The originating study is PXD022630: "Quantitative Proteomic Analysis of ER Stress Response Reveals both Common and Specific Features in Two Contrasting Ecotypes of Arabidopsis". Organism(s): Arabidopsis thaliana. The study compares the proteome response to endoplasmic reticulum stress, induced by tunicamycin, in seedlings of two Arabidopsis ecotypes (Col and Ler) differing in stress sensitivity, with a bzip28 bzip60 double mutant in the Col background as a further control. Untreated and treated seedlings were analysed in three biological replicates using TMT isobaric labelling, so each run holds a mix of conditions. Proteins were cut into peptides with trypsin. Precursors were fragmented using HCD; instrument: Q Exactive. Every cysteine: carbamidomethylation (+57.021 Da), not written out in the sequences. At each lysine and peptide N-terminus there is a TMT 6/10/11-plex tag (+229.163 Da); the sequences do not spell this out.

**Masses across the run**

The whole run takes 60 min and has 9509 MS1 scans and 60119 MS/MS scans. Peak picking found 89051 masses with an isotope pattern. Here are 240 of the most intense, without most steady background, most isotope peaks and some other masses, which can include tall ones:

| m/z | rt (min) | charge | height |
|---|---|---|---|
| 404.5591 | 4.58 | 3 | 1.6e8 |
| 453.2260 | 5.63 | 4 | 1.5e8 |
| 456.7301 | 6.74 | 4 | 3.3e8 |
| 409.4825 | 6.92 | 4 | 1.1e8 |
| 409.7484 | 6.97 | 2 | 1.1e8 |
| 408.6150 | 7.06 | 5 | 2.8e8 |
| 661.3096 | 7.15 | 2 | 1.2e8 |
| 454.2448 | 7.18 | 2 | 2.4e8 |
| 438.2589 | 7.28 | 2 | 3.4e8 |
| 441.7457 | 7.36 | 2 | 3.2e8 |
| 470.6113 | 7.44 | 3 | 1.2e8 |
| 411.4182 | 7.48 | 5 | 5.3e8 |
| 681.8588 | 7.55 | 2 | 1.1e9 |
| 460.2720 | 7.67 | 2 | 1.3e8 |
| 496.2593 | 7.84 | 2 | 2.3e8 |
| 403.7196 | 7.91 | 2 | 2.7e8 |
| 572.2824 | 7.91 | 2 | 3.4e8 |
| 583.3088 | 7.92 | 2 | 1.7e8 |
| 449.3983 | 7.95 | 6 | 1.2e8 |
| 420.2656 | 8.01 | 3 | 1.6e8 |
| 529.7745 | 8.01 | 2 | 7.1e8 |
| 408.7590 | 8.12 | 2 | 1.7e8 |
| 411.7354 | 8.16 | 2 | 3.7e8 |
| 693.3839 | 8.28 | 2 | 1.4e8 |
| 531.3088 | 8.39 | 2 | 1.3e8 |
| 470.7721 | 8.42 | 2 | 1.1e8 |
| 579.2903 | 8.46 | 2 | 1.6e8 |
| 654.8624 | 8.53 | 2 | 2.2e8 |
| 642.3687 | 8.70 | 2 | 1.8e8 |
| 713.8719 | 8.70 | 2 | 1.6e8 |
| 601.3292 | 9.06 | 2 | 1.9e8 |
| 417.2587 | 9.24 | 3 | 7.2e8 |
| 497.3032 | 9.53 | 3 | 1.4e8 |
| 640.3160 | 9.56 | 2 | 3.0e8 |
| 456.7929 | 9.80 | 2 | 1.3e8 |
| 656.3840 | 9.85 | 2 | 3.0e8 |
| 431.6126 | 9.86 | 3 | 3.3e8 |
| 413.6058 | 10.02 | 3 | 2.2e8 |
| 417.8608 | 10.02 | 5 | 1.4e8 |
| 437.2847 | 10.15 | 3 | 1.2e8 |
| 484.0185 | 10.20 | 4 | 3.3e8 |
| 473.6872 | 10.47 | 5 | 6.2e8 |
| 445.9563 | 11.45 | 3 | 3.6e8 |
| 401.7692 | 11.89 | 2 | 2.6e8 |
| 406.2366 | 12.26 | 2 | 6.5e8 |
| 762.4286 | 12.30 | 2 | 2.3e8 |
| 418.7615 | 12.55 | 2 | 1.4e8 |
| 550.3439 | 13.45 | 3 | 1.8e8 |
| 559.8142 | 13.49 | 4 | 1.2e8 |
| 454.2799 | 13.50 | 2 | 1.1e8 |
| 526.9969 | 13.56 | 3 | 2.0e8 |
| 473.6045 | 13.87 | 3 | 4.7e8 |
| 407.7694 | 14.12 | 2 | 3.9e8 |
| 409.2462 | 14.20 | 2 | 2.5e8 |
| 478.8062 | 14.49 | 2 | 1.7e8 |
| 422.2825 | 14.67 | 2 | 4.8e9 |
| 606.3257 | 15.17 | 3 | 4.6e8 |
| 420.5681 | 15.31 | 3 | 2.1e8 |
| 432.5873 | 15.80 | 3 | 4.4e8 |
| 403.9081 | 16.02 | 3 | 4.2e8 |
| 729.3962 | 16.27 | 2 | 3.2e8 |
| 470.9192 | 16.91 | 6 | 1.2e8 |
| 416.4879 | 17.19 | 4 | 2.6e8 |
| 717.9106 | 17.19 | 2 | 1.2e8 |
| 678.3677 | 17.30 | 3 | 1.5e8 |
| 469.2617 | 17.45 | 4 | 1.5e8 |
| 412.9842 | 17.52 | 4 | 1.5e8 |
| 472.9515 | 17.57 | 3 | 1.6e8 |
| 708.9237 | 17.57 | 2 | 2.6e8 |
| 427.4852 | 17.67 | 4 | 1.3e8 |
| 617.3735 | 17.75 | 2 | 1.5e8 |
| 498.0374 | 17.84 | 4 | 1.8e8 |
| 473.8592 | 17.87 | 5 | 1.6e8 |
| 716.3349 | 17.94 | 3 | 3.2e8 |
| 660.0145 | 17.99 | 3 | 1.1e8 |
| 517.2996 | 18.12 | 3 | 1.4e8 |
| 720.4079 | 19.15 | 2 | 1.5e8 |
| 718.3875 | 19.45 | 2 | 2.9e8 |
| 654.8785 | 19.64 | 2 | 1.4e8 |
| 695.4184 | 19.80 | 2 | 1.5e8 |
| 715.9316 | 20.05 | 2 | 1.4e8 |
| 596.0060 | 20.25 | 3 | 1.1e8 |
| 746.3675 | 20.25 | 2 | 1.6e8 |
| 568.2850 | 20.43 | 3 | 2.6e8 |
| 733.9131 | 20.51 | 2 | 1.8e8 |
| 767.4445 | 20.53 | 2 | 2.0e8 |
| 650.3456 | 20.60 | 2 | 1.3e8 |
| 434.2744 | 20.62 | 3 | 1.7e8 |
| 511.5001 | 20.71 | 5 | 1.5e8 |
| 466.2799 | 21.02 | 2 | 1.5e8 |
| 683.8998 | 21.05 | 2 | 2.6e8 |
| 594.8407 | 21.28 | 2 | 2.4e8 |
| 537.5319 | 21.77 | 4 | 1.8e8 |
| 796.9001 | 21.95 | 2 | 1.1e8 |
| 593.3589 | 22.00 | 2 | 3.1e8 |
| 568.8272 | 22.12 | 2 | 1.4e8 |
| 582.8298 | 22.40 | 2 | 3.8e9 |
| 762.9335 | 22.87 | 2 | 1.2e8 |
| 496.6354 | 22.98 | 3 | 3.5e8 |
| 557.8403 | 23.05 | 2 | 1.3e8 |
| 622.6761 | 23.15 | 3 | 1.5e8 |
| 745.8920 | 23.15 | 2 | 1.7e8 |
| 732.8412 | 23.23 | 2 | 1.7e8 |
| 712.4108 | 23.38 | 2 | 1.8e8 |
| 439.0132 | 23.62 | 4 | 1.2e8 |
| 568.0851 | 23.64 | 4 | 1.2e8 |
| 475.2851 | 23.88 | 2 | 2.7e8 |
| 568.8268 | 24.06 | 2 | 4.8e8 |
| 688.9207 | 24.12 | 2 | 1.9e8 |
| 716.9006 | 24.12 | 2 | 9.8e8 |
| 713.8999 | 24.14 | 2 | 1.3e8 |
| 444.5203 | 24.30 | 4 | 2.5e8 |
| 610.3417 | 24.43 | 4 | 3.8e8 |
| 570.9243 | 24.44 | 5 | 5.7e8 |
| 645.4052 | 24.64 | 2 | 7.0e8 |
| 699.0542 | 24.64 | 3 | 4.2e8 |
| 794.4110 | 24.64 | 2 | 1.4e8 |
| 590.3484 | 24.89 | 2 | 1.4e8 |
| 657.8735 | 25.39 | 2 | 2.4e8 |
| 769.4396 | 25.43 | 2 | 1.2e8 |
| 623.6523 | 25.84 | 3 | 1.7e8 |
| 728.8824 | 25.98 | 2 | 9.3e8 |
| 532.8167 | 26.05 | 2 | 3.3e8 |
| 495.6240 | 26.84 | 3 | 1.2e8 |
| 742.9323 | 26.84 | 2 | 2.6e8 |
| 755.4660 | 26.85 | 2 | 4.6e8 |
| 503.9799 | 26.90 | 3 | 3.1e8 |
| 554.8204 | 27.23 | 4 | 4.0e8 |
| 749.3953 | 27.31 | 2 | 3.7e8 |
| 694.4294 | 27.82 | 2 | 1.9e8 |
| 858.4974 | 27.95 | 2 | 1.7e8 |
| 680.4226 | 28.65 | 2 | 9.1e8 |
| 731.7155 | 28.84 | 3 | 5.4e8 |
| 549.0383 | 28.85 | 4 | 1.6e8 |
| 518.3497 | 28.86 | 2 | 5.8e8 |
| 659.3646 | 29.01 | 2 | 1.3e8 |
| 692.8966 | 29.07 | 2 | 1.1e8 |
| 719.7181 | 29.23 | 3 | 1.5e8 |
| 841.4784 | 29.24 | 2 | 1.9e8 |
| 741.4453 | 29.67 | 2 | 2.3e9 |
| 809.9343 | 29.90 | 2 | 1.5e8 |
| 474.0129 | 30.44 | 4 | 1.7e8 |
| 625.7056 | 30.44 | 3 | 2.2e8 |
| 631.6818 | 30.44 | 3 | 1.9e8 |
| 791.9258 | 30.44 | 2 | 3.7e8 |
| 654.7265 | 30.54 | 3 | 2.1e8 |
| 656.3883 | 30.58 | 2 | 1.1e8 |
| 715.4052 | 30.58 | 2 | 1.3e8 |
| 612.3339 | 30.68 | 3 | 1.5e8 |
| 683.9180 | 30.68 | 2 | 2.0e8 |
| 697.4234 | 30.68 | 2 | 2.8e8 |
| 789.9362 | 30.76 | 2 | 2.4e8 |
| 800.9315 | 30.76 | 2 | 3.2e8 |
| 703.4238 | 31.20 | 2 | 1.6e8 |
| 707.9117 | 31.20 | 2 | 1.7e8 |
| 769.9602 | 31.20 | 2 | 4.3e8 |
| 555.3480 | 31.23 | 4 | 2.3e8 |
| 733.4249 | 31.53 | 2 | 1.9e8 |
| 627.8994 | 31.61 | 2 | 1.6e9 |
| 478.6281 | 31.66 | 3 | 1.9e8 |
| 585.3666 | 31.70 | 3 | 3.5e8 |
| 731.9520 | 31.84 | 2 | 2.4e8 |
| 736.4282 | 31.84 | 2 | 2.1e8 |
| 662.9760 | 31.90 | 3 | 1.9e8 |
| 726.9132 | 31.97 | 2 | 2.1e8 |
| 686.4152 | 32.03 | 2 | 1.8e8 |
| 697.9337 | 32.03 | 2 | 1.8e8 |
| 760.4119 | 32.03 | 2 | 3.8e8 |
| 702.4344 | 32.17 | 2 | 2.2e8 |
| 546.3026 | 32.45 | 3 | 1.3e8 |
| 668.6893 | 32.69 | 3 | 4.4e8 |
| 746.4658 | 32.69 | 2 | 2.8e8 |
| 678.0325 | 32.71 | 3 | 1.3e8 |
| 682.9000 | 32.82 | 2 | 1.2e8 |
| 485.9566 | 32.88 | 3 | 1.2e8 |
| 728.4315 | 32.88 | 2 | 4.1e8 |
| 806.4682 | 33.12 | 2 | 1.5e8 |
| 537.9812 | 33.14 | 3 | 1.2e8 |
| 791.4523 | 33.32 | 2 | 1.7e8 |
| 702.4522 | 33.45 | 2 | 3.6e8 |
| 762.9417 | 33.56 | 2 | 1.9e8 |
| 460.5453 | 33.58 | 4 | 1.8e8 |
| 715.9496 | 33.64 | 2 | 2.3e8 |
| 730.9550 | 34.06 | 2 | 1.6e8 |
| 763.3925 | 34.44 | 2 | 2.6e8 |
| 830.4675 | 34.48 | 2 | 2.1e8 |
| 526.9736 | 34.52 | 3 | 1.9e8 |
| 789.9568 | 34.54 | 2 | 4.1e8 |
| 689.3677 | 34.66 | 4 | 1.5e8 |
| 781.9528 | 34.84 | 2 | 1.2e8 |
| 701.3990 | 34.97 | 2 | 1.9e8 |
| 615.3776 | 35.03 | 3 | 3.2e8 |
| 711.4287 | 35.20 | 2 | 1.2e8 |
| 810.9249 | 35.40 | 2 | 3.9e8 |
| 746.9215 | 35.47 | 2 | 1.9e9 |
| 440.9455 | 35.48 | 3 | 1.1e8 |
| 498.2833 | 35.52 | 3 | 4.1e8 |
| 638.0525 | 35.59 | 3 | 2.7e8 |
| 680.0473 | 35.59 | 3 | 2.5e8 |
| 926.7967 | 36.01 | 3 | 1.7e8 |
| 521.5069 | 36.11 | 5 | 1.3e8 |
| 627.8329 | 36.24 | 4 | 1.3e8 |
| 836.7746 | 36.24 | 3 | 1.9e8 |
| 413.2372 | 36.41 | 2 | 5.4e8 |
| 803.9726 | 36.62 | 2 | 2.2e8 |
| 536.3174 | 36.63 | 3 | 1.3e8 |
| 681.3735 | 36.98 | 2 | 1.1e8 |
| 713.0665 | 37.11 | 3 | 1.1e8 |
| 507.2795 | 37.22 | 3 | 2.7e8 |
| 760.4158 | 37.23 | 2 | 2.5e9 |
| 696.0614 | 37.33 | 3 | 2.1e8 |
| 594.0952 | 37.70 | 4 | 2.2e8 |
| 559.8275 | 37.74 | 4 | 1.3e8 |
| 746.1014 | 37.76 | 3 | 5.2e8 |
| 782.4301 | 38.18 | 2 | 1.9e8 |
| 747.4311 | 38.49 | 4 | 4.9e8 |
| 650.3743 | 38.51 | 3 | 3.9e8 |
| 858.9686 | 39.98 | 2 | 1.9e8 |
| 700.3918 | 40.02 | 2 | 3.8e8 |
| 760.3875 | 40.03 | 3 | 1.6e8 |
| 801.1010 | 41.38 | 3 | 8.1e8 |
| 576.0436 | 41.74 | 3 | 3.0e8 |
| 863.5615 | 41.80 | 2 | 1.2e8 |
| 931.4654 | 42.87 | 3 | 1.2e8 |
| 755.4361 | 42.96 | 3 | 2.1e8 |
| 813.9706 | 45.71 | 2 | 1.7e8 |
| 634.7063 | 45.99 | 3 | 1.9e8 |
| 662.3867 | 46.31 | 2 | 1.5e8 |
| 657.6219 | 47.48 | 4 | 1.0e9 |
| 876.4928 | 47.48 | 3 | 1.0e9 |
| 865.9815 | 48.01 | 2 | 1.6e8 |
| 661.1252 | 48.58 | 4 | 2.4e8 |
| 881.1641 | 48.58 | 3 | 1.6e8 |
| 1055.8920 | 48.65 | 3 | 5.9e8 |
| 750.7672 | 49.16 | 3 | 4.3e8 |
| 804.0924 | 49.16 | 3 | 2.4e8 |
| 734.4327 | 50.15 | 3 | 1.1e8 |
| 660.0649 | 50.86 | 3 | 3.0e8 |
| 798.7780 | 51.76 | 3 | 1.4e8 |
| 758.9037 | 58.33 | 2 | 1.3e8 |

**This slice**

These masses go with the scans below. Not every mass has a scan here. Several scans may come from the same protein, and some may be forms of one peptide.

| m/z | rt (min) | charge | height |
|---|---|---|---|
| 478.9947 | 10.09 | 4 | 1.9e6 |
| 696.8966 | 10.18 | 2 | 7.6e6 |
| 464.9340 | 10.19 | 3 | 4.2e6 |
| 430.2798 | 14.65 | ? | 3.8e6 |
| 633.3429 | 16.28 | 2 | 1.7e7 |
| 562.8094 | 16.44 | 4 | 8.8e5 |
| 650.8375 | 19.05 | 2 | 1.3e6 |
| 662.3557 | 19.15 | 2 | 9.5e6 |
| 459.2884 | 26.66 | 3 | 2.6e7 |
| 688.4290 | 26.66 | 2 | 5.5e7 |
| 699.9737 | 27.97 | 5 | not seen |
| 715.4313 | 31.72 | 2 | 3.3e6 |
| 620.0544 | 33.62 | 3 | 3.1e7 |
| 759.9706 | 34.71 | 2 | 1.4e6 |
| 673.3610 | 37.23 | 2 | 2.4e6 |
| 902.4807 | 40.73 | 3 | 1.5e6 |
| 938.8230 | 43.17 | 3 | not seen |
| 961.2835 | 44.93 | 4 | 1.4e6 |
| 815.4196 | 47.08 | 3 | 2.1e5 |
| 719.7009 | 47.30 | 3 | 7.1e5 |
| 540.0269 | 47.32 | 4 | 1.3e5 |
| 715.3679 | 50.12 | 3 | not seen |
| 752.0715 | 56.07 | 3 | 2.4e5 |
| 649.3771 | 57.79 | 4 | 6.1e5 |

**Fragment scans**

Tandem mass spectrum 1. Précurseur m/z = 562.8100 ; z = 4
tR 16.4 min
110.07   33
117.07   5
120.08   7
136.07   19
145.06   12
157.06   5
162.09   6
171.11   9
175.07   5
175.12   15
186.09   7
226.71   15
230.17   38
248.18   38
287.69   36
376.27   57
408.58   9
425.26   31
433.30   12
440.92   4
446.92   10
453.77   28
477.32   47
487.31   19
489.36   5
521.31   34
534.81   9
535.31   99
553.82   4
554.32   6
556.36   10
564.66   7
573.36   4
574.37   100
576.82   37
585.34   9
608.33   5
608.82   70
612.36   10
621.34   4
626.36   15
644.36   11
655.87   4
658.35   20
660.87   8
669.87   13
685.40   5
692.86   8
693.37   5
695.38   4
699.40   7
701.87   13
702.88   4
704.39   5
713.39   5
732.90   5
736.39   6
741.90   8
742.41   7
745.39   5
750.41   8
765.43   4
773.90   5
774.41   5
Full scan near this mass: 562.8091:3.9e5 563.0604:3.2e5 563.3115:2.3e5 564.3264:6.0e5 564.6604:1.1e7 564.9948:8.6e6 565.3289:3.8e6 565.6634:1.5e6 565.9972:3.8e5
What it could be: {"FKDGYM(+15.99)VSSGQPTK": "99%"}
Explained peaks:
110.07   33 (?)
117.07   5 (SG-CO internal)
120.08   7 (imm. F)
136.07   19 (imm. Y)
145.06   12 (SG internal)
157.06   5 (SS-H2O internal)
162.09   6 (?)
171.11   9 (?)
175.07   5 (SS internal)
175.12   15 (?)
186.09   7 (GQ internal)
226.71   15 (?)
230.17   38 (tag ion)
248.18   38 (?)
287.69   36 (y3++)
376.27   57 (y1+)
408.58   9 (?)
425.26   31 (b3++)
433.30   12 (?)
440.92   4 (?)
446.92   10 (?)
453.77   28 (b4++)
477.32   47 (y2+)
487.31   19 (?)
489.36   5 (?)
521.31   34 (?)
534.81   9 (?)
535.31   99 (b5++)
553.82   4 (?)
554.32   6 (?)
556.36   10 (y3-H2O+)
564.66   7 (?)
573.36   4 (?)
574.37   100 (y3+)
576.82   37 (?)
585.34   9 (?)
608.33   5 (?)
608.82   70 (b6++)
612.36   10 (?)
621.34   4 (?)
626.36   15 (?)
644.36   11 (?)
655.87   4 (?)
658.35   20 (b7++)
660.87   8 (?)
669.87   13 (?)
685.40   5 (y4-NH3+)
692.86   8 (b8-H2O++)
693.37   5 (KDGY internal)
695.38   4 (?)
699.40   7 (?)
701.87   13 (b8++)
702.88   4 (?)
704.39   5 (?)
713.39   5 (?)
732.90   5 (?)
736.39   6 (?)
741.90   8 (?)
742.41   7 (?)
745.39   5 (b9++)
750.41   8 (?)
765.43   4 (?)
773.90   5 (b10++)
774.41   5 (b10++ isotope)

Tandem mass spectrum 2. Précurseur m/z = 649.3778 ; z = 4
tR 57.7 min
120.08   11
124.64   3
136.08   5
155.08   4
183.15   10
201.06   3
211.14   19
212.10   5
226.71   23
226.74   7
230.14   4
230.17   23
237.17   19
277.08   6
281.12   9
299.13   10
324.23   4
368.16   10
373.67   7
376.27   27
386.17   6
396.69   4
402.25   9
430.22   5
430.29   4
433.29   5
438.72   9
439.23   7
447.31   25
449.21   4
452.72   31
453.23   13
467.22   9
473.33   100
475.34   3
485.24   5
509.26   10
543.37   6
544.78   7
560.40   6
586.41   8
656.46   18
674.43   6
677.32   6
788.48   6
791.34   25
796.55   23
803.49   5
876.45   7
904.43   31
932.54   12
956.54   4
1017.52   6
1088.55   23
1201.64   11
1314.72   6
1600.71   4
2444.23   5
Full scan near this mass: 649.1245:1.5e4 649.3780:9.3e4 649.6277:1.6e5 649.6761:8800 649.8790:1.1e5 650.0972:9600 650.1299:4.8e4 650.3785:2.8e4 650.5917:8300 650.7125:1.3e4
What it could be: {"GGW(+31.99)DNLLAIIPGGSSVPLIPK": "85%"}
Explained peaks:
120.08   11 (?)
124.64   3 (?)
136.08   5 (?)
155.08   4 (PG internal)
183.15   10 (IP-CO internal)
201.06   3 (?)
211.14   19 (IP internal)
212.10   5 (PGG internal)
226.71   23 (?)
226.74   7 (?)
230.14   4 (?)
230.17   23 (tag ion)
237.17   19 (y2++)
277.08   6 (?)
281.12   9 (?)
299.13   10 (PGGS internal)
324.23   4 (IIP internal)
368.16   10 (?)
373.67   7 (?)
376.27   27 (y1+)
386.17   6 (PGGSS internal)
396.69   4 (?)
402.25   9 (?)
430.22   5 (?)
430.29   4 (?)
433.29   5 (?)
438.72   9 (?)
439.23   7 (?)
447.31   25 (?)
449.21   4 (?)
452.72   31 (?)
453.23   13 (?)
467.22   9 (?)
473.33   100 (y2+)
475.34   3 (?)
485.24   5 (PGGSSV internal)
509.26   10 (?)
543.37   6 (?)
544.78   7 (?)
560.40   6 (?)
586.41   8 (y3+)
656.46   18 (?)
674.43   6 (?)
677.32   6 (b4+)
788.48   6 (?)
791.34   25 (b5+)
796.55   23 (y5+)
803.49   5 (?)
876.45   7 (a6+)
904.43   31 (b6+)
932.54   12 (?)
956.54   4 (?)
1017.52   6 (b7+)
1088.55   23 (b8+)
1201.64   11 (b9+)
1314.72   6 (b10+)
1600.71   4 (?)
2444.23   5 (?)

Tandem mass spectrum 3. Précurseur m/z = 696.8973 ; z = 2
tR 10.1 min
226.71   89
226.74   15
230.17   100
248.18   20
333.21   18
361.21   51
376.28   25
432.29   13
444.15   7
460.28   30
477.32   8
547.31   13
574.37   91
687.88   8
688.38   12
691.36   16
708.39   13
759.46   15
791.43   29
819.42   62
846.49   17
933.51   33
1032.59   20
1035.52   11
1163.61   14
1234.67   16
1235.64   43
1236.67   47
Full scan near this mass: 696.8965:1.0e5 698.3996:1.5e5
Compared with scan 1, the neutral mass is about 855.43 Da lighter. Recurring here: scan 1's y1+, y2+ and y3+.
What it could be: {"MVSSGQPTK": "99%"}
Explained peaks:
226.71   89 (?)
226.74   15 (?)
230.17   100 (tag ion)
248.18   20 (?)
333.21   18 (a1+)
361.21   51 (b1+)
376.28   25 (y1+)
432.29   13 (a2+)
444.15   7 (?)
460.28   30 (b2+)
477.32   8 (y2+)
547.31   13 (b3+)
574.37   91 (y3+)
687.88   8 (precursor-H2O++)
688.38   12 (precursor-NH3++)
691.36   16 (b5+)
708.39   13 (?)
759.46   15 (y5+)
791.43   29 (a6+)
819.42   62 (b6+)
846.49   17 (y6+)
933.51   33 (y7+)
1032.59   20 (y8+)
1035.52   11 (?)
1163.61   14 (?)
1234.67   16 (?)
1235.64   43 (?)
1236.67   47 (?)

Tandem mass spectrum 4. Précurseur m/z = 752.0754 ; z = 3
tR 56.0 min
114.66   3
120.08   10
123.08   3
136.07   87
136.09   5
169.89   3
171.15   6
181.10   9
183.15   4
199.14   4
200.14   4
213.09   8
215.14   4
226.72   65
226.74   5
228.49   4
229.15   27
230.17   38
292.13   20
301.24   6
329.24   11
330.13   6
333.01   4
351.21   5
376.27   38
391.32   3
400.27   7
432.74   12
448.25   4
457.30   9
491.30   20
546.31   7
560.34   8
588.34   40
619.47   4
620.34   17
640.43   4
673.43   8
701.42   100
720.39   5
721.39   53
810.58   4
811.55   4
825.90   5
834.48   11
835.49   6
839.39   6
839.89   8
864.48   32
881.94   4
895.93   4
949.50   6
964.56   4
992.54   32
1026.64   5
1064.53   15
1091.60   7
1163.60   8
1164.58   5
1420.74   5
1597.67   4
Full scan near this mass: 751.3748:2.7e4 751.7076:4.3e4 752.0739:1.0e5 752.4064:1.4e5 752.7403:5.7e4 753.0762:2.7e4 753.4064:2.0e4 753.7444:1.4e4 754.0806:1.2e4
What it could be: {"AVGMLYQVVDDITEDK": "90%"}
Explained peaks:
114.66   3 (?)
120.08   10 (?)
123.08   3 (?)
136.07   87 (imm. Y)
136.09   5 (?)
169.89   3 (?)
171.15   6 (VV-CO internal)
181.10   9 (?)
183.15   4 (?)
199.14   4 (VV internal)
200.14   4 (?)
213.09   8 (?)
215.14   4 (IT internal)
226.72   65 (?)
226.74   5 (?)
228.49   4 (?)
229.15   27 (?)
230.17   38 (tag ion)
292.13   20 (YQ internal)
301.24   6 (?)
329.24   11 (?)
330.13   6 (VDD internal)
333.01   4 (?)
351.21   5 (?)
376.27   38 (y1+)
391.32   3 (?)
400.27   7 (b2+)
432.74   12 (?)
448.25   4 (?)
457.30   9 (b3+)
491.30   20 (y2+)
546.31   7 (?)
560.34   8 (a4+)
588.34   40 (b4+)
619.47   4 (?)
620.34   17 (y3+)
640.43   4 (?)
673.43   8 (a5+)
701.42   100 (b5+)
720.39   5 (?)
721.39   53 (y4+)
810.58   4 (?)
811.55   4 (?)
825.90   5 (?)
834.48   11 (y5+)
835.49   6 (y5+ isotope)
839.39   6 (?)
839.89   8 (?)
864.48   32 (b6+)
881.94   4 (?)
895.93   4 (?)
949.50   6 (y6+)
964.56   4 (a7+)
992.54   32 (b7+)
1026.64   5 (?)
1064.53   15 (y7+)
1091.60   7 (b8+)
1163.60   8 (y8+)
1164.58   5 (y8+ isotope)
1420.74   5 (b11+)
1597.67   4 (?)

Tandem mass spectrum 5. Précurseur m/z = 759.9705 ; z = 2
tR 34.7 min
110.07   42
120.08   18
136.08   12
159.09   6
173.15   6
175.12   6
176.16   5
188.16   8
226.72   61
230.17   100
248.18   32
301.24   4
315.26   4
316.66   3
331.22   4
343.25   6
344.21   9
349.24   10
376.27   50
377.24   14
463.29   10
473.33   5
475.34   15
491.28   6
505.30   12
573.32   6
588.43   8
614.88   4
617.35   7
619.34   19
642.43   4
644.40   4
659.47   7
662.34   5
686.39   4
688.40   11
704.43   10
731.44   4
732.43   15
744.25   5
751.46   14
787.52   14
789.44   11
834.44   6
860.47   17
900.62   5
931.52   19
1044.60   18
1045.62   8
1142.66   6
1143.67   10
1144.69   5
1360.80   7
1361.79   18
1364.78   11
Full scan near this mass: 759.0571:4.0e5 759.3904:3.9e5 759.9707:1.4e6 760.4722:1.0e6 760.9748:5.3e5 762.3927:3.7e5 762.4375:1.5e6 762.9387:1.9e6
What it could be: unidentified

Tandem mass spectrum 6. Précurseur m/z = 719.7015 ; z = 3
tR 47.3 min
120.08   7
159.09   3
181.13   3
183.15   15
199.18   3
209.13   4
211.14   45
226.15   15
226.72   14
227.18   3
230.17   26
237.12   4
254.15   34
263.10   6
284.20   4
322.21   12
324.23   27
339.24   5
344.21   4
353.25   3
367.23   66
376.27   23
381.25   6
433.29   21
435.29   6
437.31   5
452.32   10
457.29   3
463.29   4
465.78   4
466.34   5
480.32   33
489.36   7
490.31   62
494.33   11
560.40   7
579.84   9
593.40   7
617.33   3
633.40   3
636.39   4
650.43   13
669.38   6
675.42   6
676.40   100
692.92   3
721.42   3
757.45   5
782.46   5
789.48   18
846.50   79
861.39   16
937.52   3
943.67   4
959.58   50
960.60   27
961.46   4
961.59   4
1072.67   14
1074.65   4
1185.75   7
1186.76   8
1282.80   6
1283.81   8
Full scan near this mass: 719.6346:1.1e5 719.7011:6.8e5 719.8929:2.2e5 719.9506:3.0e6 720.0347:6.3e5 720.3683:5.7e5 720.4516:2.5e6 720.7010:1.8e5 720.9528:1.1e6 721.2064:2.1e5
What it could be: {"NICEDVLM(+15.99)DFDALK": "90%"}
Explained peaks:
120.08   7 (imm. F)
159.09   3 (?)
181.13   3 (?)
183.15   15 (?)
199.18   3 (?)
209.13   4 (?)
211.14   45 (?)
226.15   15 (?)
226.72   14 (?)
227.18   3 (?)
230.17   26 (tag ion)
237.12   4 (?)
254.15   34 (?)
263.10   6 (?)
284.20   4 (?)
322.21   12 (?)
324.23   27 (?)
339.24   5 (?)
344.21   4 (b1+)
353.25   3 (?)
367.23   66 (?)
376.27   23 (y1+)
381.25   6 (?)
433.29   21 (?)
435.29   6 (?)
437.31   5 (?)
452.32   10 (?)
457.29   3 (b2+)
463.29   4 (?)
465.78   4 (?)
466.34   5 (?)
480.32   33 (?)
489.36   7 (y2+)
490.31   62 (?)
494.33   11 (?)
560.40   7 (y3+)
579.84   9 (?)
593.40   7 (?)
617.33   3 (b3+)
633.40   3 (?)
636.39   4 (?)
650.43   13 (?)
669.38   6 (?)
675.42   6 (y4+)
676.40   100 (?)
692.92   3 (?)
721.42   3 (?)
757.45   5 (?)
782.46   5 (?)
789.48   18 (?)
846.50   79 (?)
861.39   16 (b5+)
937.52   3 (y6+)
943.67   4 (?)
959.58   50 (?)
960.60   27 (?)
961.46   4 (?)
961.59   4 (?)
1072.67   14 (?)
1074.65   4 (?)
1185.75   7 (?)
1186.76   8 (?)
1282.80   6 (?)
1283.81   8 (?)

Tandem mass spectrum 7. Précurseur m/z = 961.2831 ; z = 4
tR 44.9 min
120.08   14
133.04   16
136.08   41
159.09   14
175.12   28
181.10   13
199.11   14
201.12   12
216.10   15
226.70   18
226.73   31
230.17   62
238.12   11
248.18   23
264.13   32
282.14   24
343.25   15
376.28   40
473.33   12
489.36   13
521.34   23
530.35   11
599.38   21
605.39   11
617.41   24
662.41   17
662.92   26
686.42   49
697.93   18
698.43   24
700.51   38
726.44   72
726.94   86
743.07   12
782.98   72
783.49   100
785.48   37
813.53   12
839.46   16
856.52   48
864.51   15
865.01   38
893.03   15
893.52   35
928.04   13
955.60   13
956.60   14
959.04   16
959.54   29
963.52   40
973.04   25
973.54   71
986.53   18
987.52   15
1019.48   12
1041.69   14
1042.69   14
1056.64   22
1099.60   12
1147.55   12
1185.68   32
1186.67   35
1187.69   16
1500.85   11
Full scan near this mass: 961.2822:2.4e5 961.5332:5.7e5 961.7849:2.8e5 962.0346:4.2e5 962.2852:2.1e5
What it could be: {"LKPPFPANAGLYGCPTTVTNVETVAVSPTILR": "99%"}
Explained peaks:
120.08   14 (imm. F)
133.04   16 (imm. C(cam))
136.08   41 (imm. Y)
159.09   14 (?)
175.12   28 (y1+)
181.10   13 (?)
199.11   14 (?)
201.12   12 (?)
216.10   15 (?)
226.70   18 (?)
226.73   31 (?)
230.17   62 (tag ion)
238.12   11 (?)
248.18   23 (?)
264.13   32 (?)
282.14   24 (?)
343.25   15 (b1+)
376.28   40 (?)
473.33   12 (?)
489.36   13 (?)
521.34   23 (b5++)
530.35   11 (?)
599.38   21 (y5+)
605.39   11 (b7++)
617.41   24 (?)
662.41   17 (b8++)
662.92   26 (b8++ isotope)
686.42   49 (y6+)
697.93   18 (b9++)
698.43   24 (b9++ isotope)
700.51   38 (b2+)
726.44   72 (b10++)
726.94   86 (b10++ isotope)
743.07   12 (?)
782.98   72 (b11++)
783.49   100 (b11++ isotope)
785.48   37 (y7+)
813.53   12 (?)
839.46   16 (?)
856.52   48 (y8+)
864.51   15 (b12++)
865.01   38 (?)
893.03   15 (b13++)
893.52   35 (?)
928.04   13 (?)
955.60   13 (y9+)
956.60   14 (y9+ isotope)
959.04   16 (?)
959.54   29 (?)
963.52   40 (?)
973.04   25 (b14++)
973.54   71 (?)
986.53   18 (?)
987.52   15 (?)
1019.48   12 (?)
1041.69   14 (b5+)
1042.69   14 (b5+ isotope)
1056.64   22 (y10+)
1099.60   12 (?)
1147.55   12 (?)
1185.68   32 (y11+)
1186.67   35 (y11+ isotope)
1187.69   16 (y11+ 2nd isotope)
1500.85   11 (?)

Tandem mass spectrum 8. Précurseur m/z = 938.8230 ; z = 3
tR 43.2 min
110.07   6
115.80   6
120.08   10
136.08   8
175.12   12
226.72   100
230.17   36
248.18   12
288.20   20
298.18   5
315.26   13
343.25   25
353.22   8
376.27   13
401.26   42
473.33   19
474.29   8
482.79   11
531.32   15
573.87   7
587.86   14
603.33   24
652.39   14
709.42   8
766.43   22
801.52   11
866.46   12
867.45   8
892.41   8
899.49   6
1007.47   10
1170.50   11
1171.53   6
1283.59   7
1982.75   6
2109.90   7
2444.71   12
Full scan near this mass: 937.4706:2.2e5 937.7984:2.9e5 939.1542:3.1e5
What it could be: {"KVDYPLELDIYDLCSEDLR": "99%"}
Explained peaks:
110.07   6 (?)
115.80   6 (?)
120.08   10 (?)
136.08   8 (imm. Y)
175.12   12 (y1+)
226.72   100 (?)
230.17   36 (tag ion)
248.18   12 (?)
288.20   20 (y2+)
298.18   5 (?)
315.26   13 (?)
343.25   25 (?)
353.22   8 (?)
376.27   13 (?)
401.26   42 (b3++)
473.33   19 (?)
474.29   8 (b4-NH3++)
482.79   11 (b4++)
531.32   15 (b5++)
573.87   7 (?)
587.86   14 (b6++)
603.33   24 (?)
652.39   14 (b7++)
709.42   8 (?)
766.43   22 (b9++)
801.52   11 (b3+)
866.46   12 (?)
867.45   8 (?)
892.41   8 (y7+)
899.49   6 (?)
1007.47   10 (?)
1170.50   11 (y9+)
1171.53   6 (?)
1283.59   7 (y10+)
1982.75   6 (?)
2109.90   7 (?)
2444.71   12 (?)

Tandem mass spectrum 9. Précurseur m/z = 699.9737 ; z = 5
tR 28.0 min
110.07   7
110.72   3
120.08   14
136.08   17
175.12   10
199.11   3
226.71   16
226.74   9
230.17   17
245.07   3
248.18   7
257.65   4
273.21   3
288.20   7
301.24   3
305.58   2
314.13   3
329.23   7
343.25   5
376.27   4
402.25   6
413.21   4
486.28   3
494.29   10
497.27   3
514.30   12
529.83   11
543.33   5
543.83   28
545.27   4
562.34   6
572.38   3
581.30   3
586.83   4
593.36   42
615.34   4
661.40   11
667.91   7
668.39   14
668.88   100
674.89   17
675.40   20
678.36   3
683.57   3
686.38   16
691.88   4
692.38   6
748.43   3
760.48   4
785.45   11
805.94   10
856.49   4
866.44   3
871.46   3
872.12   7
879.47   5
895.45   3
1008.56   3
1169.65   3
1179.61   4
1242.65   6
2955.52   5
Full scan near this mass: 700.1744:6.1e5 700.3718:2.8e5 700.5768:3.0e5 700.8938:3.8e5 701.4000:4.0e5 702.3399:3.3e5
What it could be: {"SKEPSVVYFDEGDNKDNVVATPEIR": "99%"}
Explained peaks:
110.07   7 (?)
110.72   3 (?)
120.08   14 (imm. F)
136.08   17 (imm. Y)
175.12   10 (y1+)
199.11   3 (TP internal)
226.71   16 (?)
226.74   9 (?)
230.17   17 (tag ion)
245.07   3 (DE internal)
248.18   7 (?)
257.65   4 (y4++)
273.21   3 (?)
288.20   7 (y2+)
301.24   3 (?)
305.58   2 (?)
314.13   3 (EPS internal)
329.23   7 (?)
343.25   5 (?)
376.27   4 (?)
402.25   6 (b3++)
413.21   4 (EPSV internal)
486.28   3 (?)
494.29   10 (b5++)
497.27   3 (y4-NH3+)
514.30   12 (y4+)
529.83   11 (?)
543.33   5 (?)
543.83   28 (b6++)
545.27   4 (?)
562.34   6 (?)
572.38   3 (?)
581.30   3 (?)
586.83   4 (?)
593.36   42 (b7++)
615.34   4 (y5+)
661.40   11 (?)
667.91   7 (?)
668.39   14 (?)
668.88   100 (?)
674.89   17 (b8++)
675.40   20 (b8++ isotope)
678.36   3 (?)
683.57   3 (?)
686.38   16 (y6+)
691.88   4 (?)
692.38   6 (?)
748.43   3 (b9++)
760.48   4 (?)
785.45   11 (y7+)
805.94   10 (b10++)
856.49   4 (?)
866.44   3 (?)
871.46   3 (b17+++)
872.12   7 (?)
879.47   5 (?)
895.45   3 (?)
1008.56   3 (?)
1169.65   3 (?)
1179.61   4 (?)
1242.65   6 (?)
2955.52   5 (?)

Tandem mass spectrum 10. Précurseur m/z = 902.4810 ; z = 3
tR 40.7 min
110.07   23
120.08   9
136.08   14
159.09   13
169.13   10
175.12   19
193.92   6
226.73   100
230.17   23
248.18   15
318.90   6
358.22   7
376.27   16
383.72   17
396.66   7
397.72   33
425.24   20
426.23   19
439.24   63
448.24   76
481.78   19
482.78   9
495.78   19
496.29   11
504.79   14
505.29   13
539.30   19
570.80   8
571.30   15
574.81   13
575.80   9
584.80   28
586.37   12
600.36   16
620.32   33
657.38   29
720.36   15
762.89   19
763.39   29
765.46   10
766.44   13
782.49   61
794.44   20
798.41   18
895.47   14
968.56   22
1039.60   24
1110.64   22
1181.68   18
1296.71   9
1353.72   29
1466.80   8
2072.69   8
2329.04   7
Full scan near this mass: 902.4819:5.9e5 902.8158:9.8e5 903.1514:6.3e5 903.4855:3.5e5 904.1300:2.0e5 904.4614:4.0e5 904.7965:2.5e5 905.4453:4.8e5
What it could be: {"QIEGHTICALGDAAAWPVQGLIR": "99%"}
Explained peaks:
110.07   23 (imm. H)
120.08   9 (?)
136.08   14 (?)
159.09   13 (imm. W)
169.13   10 (?)
175.12   19 (y1+)
193.92   6 (?)
226.73   100 (?)
230.17   23 (tag ion)
248.18   15 (?)
318.90   6 (?)
358.22   7 (?)
376.27   16 (?)
383.72   17 (?)
396.66   7 (?)
397.72   33 (b5++)
425.24   20 (?)
426.23   19 (?)
439.24   63 (b6-H2O++)
448.24   76 (b6++)
481.78   19 (?)
482.78   9 (?)
495.78   19 (b7-H2O++)
496.29   11 (b7-H2O++ isotope)
504.79   14 (b7++)
505.29   13 (b7++ isotope)
539.30   19 (?)
570.80   8 (?)
571.30   15 (?)
574.81   13 (?)
575.80   9 (b8-H2O++)
584.80   28 (b8++)
586.37   12 (y5+)
600.36   16 (b3+)
620.32   33 (b9++)
657.38   29 (b4+)
720.36   15 (?)
762.89   19 (b12++)
763.39   29 (b12++ isotope)
765.46   10 (y7-NH3+)
766.44   13 (a5+)
782.49   61 (y7+)
794.44   20 (b5+)
798.41   18 (b13++)
895.47   14 (b6+)
968.56   22 (y8+)
1039.60   24 (y9+)
1110.64   22 (y10+)
1181.68   18 (y11+)
1296.71   9 (y12+)
1353.72   29 (y13+)
1466.80   8 (y14+)
2072.69   8 (?)
2329.04   7 (?)

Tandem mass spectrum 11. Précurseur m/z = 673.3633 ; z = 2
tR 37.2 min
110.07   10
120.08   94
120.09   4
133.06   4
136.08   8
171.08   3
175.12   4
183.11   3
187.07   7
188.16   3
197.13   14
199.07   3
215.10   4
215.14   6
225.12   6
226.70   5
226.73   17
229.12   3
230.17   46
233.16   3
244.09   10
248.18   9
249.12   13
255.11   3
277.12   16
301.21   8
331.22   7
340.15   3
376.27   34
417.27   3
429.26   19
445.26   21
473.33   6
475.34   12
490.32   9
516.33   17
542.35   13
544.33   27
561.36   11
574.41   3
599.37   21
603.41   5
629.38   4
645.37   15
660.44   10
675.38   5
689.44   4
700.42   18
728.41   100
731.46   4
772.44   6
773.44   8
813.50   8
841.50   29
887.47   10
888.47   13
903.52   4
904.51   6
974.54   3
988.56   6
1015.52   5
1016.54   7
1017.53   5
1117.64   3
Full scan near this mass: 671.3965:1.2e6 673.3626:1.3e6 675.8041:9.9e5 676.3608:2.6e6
What it could be: unidentified

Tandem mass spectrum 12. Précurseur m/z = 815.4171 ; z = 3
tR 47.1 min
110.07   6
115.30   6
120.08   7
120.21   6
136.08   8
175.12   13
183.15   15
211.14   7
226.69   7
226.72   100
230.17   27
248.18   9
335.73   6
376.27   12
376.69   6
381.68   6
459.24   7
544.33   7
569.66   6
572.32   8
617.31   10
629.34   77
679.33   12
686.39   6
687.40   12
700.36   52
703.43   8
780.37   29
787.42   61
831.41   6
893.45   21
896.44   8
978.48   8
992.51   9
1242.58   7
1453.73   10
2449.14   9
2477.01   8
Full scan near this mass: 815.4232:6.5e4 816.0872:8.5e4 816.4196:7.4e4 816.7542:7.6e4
What it could be: {"YGGGDTLVPLYTFVDYAAHR": "90%"}
Explained peaks:
110.07   6 (imm. H)
115.30   6 (?)
120.08   7 (imm. F)
120.21   6 (?)
136.08   8 (imm. Y)
175.12   13 (y1+)
183.15   15 (?)
211.14   7 (?)
226.69   7 (?)
226.72   100 (?)
230.17   27 (tag ion)
248.18   9 (?)
335.73   6 (?)
376.27   12 (?)
376.69   6 (?)
381.68   6 (?)
459.24   7 (?)
544.33   7 (?)
569.66   6 (?)
572.32   8 (?)
617.31   10 (y5+)
629.34   77 (?)
679.33   12 (b5+)
686.39   6 (?)
687.40   12 (?)
700.36   52 (?)
703.43   8 (?)
780.37   29 (b6+)
787.42   61 (?)
831.41   6 (y7+)
893.45   21 (b7+)
896.44   8 (?)
978.48   8 (y8+)
992.51   9 (b8+)
1242.58   7 (y10+)
1453.73   10 (?)
2449.14   9 (?)
2477.01   8 (?)

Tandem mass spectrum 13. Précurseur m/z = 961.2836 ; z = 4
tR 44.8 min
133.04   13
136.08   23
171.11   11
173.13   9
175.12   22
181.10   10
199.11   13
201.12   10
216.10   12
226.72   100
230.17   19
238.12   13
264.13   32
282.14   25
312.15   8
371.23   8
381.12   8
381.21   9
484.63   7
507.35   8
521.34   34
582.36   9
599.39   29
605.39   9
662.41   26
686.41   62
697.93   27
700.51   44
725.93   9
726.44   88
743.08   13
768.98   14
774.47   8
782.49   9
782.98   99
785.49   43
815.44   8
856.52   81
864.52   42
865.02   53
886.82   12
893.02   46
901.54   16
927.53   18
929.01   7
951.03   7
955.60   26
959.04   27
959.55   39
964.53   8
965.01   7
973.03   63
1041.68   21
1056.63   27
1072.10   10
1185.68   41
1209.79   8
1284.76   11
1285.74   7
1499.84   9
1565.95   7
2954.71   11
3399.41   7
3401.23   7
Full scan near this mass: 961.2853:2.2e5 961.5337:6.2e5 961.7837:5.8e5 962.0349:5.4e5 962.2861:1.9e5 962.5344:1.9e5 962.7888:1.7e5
The same precursor as scan 7 and at about the same time. The peaks in common include scan 7's y1+, y5+, y6+, y7+, y8+, y9+, y10+ and y11+.
What it could be: {"LKPPFPANAGLYGCPTTVTNVETVAVSPTILR": "99%"}
Explained peaks:
133.04   13 (imm. C(cam))
136.08   23 (imm. Y)
171.11   11 (GL internal)
173.13   9 (TV-CO internal)
175.12   22 (y1+)
181.10   10 (PT-H2O internal)
199.11   13 (PT internal)
201.12   10 (TV internal)
216.10   12 (TN internal)
226.72   100 (?)
230.17   19 (tag ion)
238.12   13 (?)
264.13   32 (?)
282.14   25 (?)
312.15   8 (?)
371.23   8 (TVAV internal)
381.12   8 (YGC internal)
381.21   9 (?)
484.63   7 (?)
507.35   8 (?)
521.34   34 (b5++)
582.36   9 (y5-NH3+)
599.39   29 (y5+)
605.39   9 (b7++)
662.41   26 (b8++)
686.41   62 (y6+)
697.93   27 (b9++)
700.51   44 (b2+)
725.93   9 (?)
726.44   88 (b10++)
743.08   13 (?)
768.98   14 (?)
774.47   8 (b11-NH3++)
782.49   9 (?)
782.98   99 (b11++)
785.49   43 (y7+)
815.44   8 (?)
856.52   81 (y8+)
864.52   42 (b12++)
865.02   53 (b12++ isotope)
886.82   12 (?)
893.02   46 (b13++)
901.54   16 (?)
927.53   18 (?)
929.01   7 (?)
951.03   7 (?)
955.60   26 (y9+)
959.04   27 (?)
959.55   39 (?)
964.53   8 (b14-NH3++)
965.01   7 (?)
973.03   63 (b14++)
1041.68   21 (b5+)
1056.63   27 (y10+)
1072.10   10 (b16++)
1185.68   41 (y11+)
1209.79   8 (b7+)
1284.76   11 (y12+)
1285.74   7 (y12+ isotope)
1499.84   9 (y14+)
1565.95   7 (?)
2954.71   11 (?)
3399.41   7 (?)
3401.23   7 (?)

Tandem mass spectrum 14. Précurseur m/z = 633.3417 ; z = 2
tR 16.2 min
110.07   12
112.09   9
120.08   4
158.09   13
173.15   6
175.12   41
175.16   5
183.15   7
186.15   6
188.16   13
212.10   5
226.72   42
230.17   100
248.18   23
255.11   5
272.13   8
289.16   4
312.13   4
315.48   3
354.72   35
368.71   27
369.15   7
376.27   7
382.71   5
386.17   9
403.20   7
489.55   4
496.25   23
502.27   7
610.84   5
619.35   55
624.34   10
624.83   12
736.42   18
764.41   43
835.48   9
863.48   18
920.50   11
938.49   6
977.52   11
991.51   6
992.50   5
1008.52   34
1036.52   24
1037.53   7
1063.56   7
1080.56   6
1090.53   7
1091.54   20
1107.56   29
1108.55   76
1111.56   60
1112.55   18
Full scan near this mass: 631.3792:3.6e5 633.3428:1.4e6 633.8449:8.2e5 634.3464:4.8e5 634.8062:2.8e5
What it could be: no reliable match

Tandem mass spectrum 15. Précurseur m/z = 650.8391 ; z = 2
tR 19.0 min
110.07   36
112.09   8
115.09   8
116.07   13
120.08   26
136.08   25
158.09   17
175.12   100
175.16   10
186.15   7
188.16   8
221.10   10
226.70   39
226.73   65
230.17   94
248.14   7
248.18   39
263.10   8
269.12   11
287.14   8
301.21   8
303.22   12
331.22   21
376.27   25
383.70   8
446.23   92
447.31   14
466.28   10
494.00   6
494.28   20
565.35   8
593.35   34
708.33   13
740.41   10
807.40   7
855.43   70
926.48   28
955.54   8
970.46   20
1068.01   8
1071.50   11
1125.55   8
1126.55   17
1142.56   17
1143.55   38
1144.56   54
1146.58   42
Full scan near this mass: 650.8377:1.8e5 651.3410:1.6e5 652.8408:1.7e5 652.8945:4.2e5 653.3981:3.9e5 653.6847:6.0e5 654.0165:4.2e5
What it could be: {"TYVFDAAER": "99%"}
Explained peaks:
110.07   36 (?)
112.09   8 (imm. R-NH3)
115.09   8 (?)
116.07   13 (?)
120.08   26 (imm. F)
136.08   25 (imm. Y)
158.09   17 (y1-NH3+)
175.12   100 (y1+)
175.16   10 (?)
186.15   7 (?)
188.16   8 (?)
221.10   10 (?)
226.70   39 (?)
226.73   65 (?)
230.17   94 (tag ion)
248.14   7 (?)
248.18   39 (?)
263.10   8 (FD internal)
269.12   11 (?)
287.14   8 (y2-NH3+)
301.21   8 (?)
303.22   12 (a1+)
331.22   21 (b1+)
376.27   25 (?)
383.70   8 (?)
446.23   92 (y4+)
447.31   14 (?)
466.28   10 (a2+)
494.00   6 (?)
494.28   20 (b2+)
565.35   8 (a3+)
593.35   34 (b3+)
708.33   13 (y6+)
740.41   10 (b4+)
807.40   7 (y7+)
855.43   70 (b5+)
926.48   28 (b6+)
955.54   8 (?)
970.46   20 (y8+)
1068.01   8 (?)
1071.50   11 (?)
1125.55   8 (?)
1126.55   17 (b8+)
1142.56   17 (?)
1143.55   38 (?)
1144.56   54 (?)
1146.58   42 (?)

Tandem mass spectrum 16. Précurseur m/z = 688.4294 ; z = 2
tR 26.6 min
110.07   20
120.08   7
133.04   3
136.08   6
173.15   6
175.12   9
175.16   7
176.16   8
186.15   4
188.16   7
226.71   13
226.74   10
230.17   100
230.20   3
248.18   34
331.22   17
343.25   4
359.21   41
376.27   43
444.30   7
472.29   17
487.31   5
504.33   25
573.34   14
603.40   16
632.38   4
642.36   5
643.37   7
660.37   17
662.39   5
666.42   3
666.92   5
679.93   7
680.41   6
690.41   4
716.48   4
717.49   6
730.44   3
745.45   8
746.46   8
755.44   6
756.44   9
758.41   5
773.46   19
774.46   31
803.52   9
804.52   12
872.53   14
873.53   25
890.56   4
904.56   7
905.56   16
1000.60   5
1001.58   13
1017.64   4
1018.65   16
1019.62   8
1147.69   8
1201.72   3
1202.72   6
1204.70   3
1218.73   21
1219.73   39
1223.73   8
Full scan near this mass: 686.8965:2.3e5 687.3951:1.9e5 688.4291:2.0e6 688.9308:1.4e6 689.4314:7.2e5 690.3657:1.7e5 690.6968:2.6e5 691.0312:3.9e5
What it could be: {"ELTSLVQK": "99%"}
Explained peaks:
110.07   20 (?)
120.08   7 (?)
133.04   3 (?)
136.08   6 (?)
173.15   6 (?)
175.12   9 (?)
175.16   7 (?)
176.16   8 (?)
186.15   4 (?)
188.16   7 (?)
226.71   13 (?)
226.74   10 (?)
230.17   100 (tag ion)
230.20   3 (?)
248.18   34 (?)
331.22   17 (a1+)
343.25   4 (?)
359.21   41 (b1+)
376.27   43 (y1+)
444.30   7 (a2+)
472.29   17 (b2+)
487.31   5 (y2-NH3+)
504.33   25 (y2+)
573.34   14 (b3+)
603.40   16 (y3+)
632.38   4 (a4+)
642.36   5 (b4-H2O+)
643.37   7 (?)
660.37   17 (b4+)
662.39   5 (?)
666.42   3 (?)
666.92   5 (?)
679.93   7 (?)
680.41   6 (?)
690.41   4 (?)
716.48   4 (y4+)
717.49   6 (?)
730.44   3 (?)
745.45   8 (a5+)
746.46   8 (?)
755.44   6 (b5-H2O+)
756.44   9 (?)
758.41   5 (?)
773.46   19 (b5+)
774.46   31 (?)
803.52   9 (y5+)
804.52   12 (?)
872.53   14 (b6+)
873.53   25 (?)
890.56   4 (?)
904.56   7 (y6+)
905.56   16 (?)
1000.60   5 (b7+)
1001.58   13 (?)
1017.64   4 (y7+)
1018.65   16 (?)
1019.62   8 (?)
1147.69   8 (?)
1201.72   3 (?)
1202.72   6 (?)
1204.70   3 (?)
1218.73   21 (?)
1219.73   39 (?)
1223.73   8 (?)

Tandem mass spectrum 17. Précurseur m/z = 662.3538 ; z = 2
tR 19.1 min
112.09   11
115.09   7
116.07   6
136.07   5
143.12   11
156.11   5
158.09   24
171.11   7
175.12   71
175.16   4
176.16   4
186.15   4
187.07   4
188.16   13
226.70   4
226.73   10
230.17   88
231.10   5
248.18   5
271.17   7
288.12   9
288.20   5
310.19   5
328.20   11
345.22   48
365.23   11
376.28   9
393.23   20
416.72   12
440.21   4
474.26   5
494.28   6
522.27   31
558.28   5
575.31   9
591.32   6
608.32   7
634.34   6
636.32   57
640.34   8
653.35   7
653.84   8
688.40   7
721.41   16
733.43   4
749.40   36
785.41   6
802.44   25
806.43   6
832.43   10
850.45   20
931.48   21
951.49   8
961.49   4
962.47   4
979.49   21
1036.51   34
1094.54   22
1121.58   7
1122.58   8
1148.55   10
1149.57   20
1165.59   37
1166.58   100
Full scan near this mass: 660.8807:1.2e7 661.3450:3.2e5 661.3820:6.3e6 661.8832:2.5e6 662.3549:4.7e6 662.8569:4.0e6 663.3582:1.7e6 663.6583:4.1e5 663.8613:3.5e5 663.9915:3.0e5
What it could be: {"YENITGELR": "60%", "YENITEGLR": "35%"}
Explained peaks (best match):
112.09   11 (imm. R-NH3)
115.09   7 (?)
116.07   6 (?)
136.07   5 (imm. Y)
143.12   11 (?)
156.11   5 (?)
158.09   24 (y1-NH3+)
171.11   7 (?)
175.12   71 (y1+)
175.16   4 (?)
176.16   4 (?)
186.15   4 (?)
187.07   4 (GE internal)
188.16   13 (?)
226.70   4 (?)
226.73   10 (?)
230.17   88 (tag ion)
231.10   5 (?)
248.18   5 (?)
271.17   7 (y2-NH3+)
288.12   9 (TGE internal)
288.20   5 (y2+)
310.19   5 (?)
328.20   11 (?)
345.22   48 (?)
365.23   11 (a1+)
376.28   9 (?)
393.23   20 (b1+)
416.72   12 (?)
440.21   4 (?)
474.26   5 (y4+)
494.28   6 (a2+)
522.27   31 (b2+)
558.28   5 (y5-NH3+)
575.31   9 (y5+)
591.32   6 (?)
608.32   7 (a3+)
634.34   6 (?)
636.32   57 (b3+)
640.34   8 (?)
653.35   7 (precursor-H2O++)
653.84   8 (precursor-NH3++)
688.40   7 (y6+)
721.41   16 (a4+)
733.43   4 (?)
749.40   36 (b4+)
785.41   6 (y7-NH3+)
802.44   25 (y7+)
806.43   6 (?)
832.43   10 (b5-H2O+)
850.45   20 (b5+)
931.48   21 (y8+)
951.49   8 (?)
961.49   4 (?)
962.47   4 (?)
979.49   21 (?)
1036.51   34 (b7+)
1094.54   22 (?)
1121.58   7 (?)
1122.58   8 (?)
1148.55   10 (?)
1149.57   20 (?)
1165.59   37 (?)
1166.58   100 (?)

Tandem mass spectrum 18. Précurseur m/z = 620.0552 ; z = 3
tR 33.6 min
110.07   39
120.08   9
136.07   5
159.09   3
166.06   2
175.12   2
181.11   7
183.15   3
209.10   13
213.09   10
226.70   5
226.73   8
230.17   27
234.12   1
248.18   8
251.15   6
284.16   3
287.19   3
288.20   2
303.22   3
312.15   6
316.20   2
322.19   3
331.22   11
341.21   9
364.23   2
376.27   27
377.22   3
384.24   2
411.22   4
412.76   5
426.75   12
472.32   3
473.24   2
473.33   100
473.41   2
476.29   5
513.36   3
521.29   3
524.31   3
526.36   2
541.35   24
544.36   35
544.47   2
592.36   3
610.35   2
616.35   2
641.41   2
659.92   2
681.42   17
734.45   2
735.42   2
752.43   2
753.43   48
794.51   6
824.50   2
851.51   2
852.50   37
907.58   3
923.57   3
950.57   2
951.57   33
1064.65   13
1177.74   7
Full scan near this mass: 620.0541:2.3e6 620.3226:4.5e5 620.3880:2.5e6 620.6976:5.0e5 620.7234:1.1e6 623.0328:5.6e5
What it could be: {"TPLPDVVIIHAPK": "99%"}
Explained peaks:
110.07   39 (imm. H)
120.08   9 (?)
136.07   5 (?)
159.09   3 (?)
166.06   2 (?)
175.12   2 (?)
181.11   7 (HA-CO internal)
183.15   3 (?)
209.10   13 (HA internal)
213.09   10 (PD internal)
226.70   5 (?)
226.73   8 (?)
230.17   27 (tag ion)
234.12   1 (?)
248.18   8 (?)
251.15   6 (IH internal)
284.16   3 (?)
287.19   3 (?)
288.20   2 (?)
303.22   3 (a1+)
312.15   6 (PDV internal)
316.20   2 (?)
322.19   3 (IHA internal)
331.22   11 (b1+)
341.21   9 (y4++)
364.23   2 (IIH internal)
376.27   27 (y1+)
377.22   3 (?)
384.24   2 (?)
411.22   4 (PDVV internal)
412.76   5 (?)
426.75   12 (?)
472.32   3 (?)
473.24   2 (?)
473.33   100 (y2+)
473.41   2 (?)
476.29   5 (?)
513.36   3 (a3+)
521.29   3 (?)
524.31   3 (PDVVI internal)
526.36   2 (y3-H2O+)
541.35   24 (b3+)
544.36   35 (y3+)
544.47   2 (?)
592.36   3 (?)
610.35   2 (?)
616.35   2 (?)
641.41   2 (?)
659.92   2 (?)
681.42   17 (y4+)
734.45   2 (?)
735.42   2 (b5-H2O+)
752.43   2 (?)
753.43   48 (b5+)
794.51   6 (y5+)
824.50   2 (a6+)
851.51   2 (?)
852.50   37 (b6+)
907.58   3 (y6+)
923.57   3 (a7+)
950.57   2 (?)
951.57   33 (b7+)
1064.65   13 (b8+)
1177.74   7 (b9+)

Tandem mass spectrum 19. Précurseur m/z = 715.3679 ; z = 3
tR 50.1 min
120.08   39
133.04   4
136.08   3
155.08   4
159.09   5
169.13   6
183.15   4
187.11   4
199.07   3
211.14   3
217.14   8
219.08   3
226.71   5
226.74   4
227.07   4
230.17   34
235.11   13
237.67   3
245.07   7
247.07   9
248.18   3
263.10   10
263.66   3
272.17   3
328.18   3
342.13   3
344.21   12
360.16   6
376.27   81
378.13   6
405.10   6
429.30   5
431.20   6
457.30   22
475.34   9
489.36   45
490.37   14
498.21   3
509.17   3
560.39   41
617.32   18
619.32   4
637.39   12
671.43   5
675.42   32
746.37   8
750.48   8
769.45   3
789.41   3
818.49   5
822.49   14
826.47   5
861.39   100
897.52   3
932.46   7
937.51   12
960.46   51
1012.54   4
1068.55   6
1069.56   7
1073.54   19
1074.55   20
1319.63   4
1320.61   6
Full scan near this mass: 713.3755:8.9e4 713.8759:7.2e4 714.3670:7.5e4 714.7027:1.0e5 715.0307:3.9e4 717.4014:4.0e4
What it could be: {"NICEDVLMDFDALK picked at isotope +3": "90%"}
Explained peaks:
120.08   39 (imm. F)
133.04   4 (imm. C(cam))
136.08   3 (?)
155.08   4 (?)
159.09   5 (?)
169.13   6 (?)
183.15   4 (?)
187.11   4 (?)
199.07   3 (?)
211.14   3 (?)
217.14   8 (?)
219.08   3 (MD-CO internal)
226.71   5 (?)
226.74   4 (?)
227.07   4 (ED-H2O internal)
230.17   34 (tag ion)
235.11   13 (DF-CO internal)
237.67   3 (?)
245.07   7 (ED internal)
247.07   9 (MD internal)
248.18   3 (?)
263.10   10 (DF internal)
263.66   3 (?)
272.17   3 (?)
328.18   3 (DVL internal)
342.13   3 (?)
344.21   12 (b1+)
360.16   6 (LMD internal)
376.27   81 (y1+)
378.13   6 (DFD internal)
405.10   6 (CED internal)
429.30   5 (a2+)
431.20   6 (?)
457.30   22 (b2+)
475.34   9 (?)
489.36   45 (y2+)
490.37   14 (y2+ isotope)
498.21   3 (?)
509.17   3 (MDFD internal)
560.39   41 (y3+)
617.32   18 (b3+)
619.32   4 (?)
637.39   12 (?)
671.43   5 (?)
675.42   32 (y4+)
746.37   8 (b4+)
750.48   8 (?)
769.45   3 (?)
789.41   3 (?)
818.49   5 (?)
822.49   14 (y5+)
826.47   5 (?)
861.39   100 (b5+)
897.52   3 (?)
932.46   7 (a6+)
937.51   12 (y6+)
960.46   51 (b6+)
1012.54   4 (?)
1068.55   6 (y7+)
1069.56   7 (y7+ isotope)
1073.54   19 (b7+)
1074.55   20 (b7+ isotope)
1319.63   4 (?)
1320.61   6 (?)

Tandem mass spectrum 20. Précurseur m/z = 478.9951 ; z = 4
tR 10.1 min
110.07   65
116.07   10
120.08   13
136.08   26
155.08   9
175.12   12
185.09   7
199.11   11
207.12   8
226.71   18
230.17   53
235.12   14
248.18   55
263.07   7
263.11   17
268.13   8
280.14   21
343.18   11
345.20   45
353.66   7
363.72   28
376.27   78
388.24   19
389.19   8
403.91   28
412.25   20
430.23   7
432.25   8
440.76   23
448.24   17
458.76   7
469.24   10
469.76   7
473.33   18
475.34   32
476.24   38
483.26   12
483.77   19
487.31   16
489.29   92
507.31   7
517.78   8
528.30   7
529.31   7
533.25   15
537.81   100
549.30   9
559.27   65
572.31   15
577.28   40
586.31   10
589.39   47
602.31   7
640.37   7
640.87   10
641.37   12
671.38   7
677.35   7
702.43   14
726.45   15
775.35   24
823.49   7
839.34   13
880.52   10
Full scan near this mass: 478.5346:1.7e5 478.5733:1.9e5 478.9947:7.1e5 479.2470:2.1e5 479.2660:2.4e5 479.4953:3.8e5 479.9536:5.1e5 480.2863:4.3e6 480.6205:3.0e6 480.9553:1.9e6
What it could be: {"DMTM(+15.99)DPPGPHNVK": "99%"}
Explained peaks:
110.07   65 (imm. H)
116.07   10 (?)
120.08   13 (?)
136.08   26 (?)
155.08   9 (PG internal)
175.12   12 (?)
185.09   7 (?)
199.11   11 (?)
207.12   8 (PH-CO internal)
226.71   18 (?)
230.17   53 (tag ion)
235.12   14 (PH internal)
248.18   55 (?)
263.07   7 (M(+15.99)D internal)
263.11   17 (?)
268.13   8 (?)
280.14   21 (?)
343.18   11 (?)
345.20   45 (b1+)
353.66   7 (?)
363.72   28 (y4++)
376.27   78 (y1+)
388.24   19 (?)
389.19   8 (PGPH internal)
403.91   28 (?)
412.25   20 (y5++)
430.23   7 (?)
432.25   8 (y6-NH3++)
440.76   23 (y6++)
448.24   17 (a2+)
458.76   7 (?)
469.24   10 (?)
469.76   7 (?)
473.33   18 (?)
475.34   32 (y2+)
476.24   38 (b2+)
483.26   12 (?)
483.77   19 (?)
487.31   16 (?)
489.29   92 (y7++)
507.31   7 (?)
517.78   8 (?)
528.30   7 (?)
529.31   7 (?)
533.25   15 (?)
537.81   100 (y8++)
549.30   9 (?)
559.27   65 (b3-H2O+)
572.31   15 (?)
577.28   40 (b3+)
586.31   10 (?)
589.39   47 (y3+)
602.31   7 (PGPHNV internal)
640.37   7 (?)
640.87   10 (?)
641.37   12 (?)
671.38   7 (?)
677.35   7 (?)
702.43   14 (?)
726.45   15 (y4+)
775.35   24 (b5-CH4SO+)
823.49   7 (y5+)
839.34   13 (b5+)
880.52   10 (y6+)

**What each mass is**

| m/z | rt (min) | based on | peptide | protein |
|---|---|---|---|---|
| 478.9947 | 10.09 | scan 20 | DMTM(+15.99)DPPGPHNVK | ACO3 |
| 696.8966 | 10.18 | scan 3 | MVSSGQPTK | RPS3A (or a close relative) |
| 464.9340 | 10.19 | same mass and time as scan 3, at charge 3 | MVSSGQPTK | RPS3A (or a close relative) |
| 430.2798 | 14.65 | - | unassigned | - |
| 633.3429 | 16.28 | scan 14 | unassigned | - |
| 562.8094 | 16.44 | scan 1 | FKDGYM(+15.99)VSSGQPTK | RPS3A (or a close relative) |
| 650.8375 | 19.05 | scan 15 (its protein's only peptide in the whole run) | TYVFDAAER | hypothetical protein (A0A7G2DXE0) (rests on one peptide) |
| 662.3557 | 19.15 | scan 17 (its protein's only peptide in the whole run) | YENITGELR (uncertain) | NET4A, if the peptide is right (rests on one peptide) |
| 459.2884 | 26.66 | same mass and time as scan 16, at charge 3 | ELTSLVQK | RPS3A (or a close relative) |
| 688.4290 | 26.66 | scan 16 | ELTSLVQK | RPS3A (or a close relative) |
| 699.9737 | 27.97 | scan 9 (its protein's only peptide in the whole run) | SKEPSVVYFDEGDNKDNVVATPEIR | hypothetical protein (A0A7G2EWM1) (rests on one peptide) |
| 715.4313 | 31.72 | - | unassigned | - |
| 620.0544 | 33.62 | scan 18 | TPLPDVVIIHAPK | RPS3A |
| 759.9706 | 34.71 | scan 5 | unassigned | - |
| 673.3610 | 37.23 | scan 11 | unassigned | - |
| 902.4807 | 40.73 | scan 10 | QIEGHTICALGDAAAWPVQGLIR | At5g08530 |
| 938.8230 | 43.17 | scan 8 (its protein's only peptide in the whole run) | KVDYPLELDIYDLCSEDLR | UBP7 (rests on one peptide) |
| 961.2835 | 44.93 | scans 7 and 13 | LKPPFPANAGLYGCPTTVTNVETVAVSPTILR | At5g08530 |
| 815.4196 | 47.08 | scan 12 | YGGGDTLVPLYTFVDYAAHR | GGR |
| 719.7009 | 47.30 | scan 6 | NICEDVLM(+15.99)DFDALK | At5g08530 |
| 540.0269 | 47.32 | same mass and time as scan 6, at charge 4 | NICEDVLM(+15.99)DFDALK | At5g08530 |
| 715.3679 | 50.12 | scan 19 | NICEDVLMDFDALK picked at isotope +3 | At5g08530 |
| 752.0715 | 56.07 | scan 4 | AVGMLYQVVDDITEDK | GGR |
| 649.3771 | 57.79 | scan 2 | GGW(+31.99)DNLLAIIPGGSSVPLIPK | At5g08530 |

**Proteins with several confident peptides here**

- Scans 1, 3, 16 and 18: 4 peptides of Small ribosomal subunit protein uS3z (RPS3A, Q9SIP7). These scans cover residues 68-75, 152-165 and 202-214 of its 250 residues. 3 of the peptides could also come from a close relative.
- Scans 2, 6, 7, 10, 13 and 19: 4 peptides of NADH dehydrogenase [ubiquinone] flavoprotein 1, mitochondrial (At5g08530, Q9FNN5). These scans cover residues 248-279, 332-366 and 441-463 of its 486 residues.
- Scans 4 and 12: 2 peptides of Heterodimeric geranylgeranyl pyrophosphate synthase small subunit, chloroplastic (GGR, Q39108). These scans cover residues 252-267 and 301-320 of its 326 residues.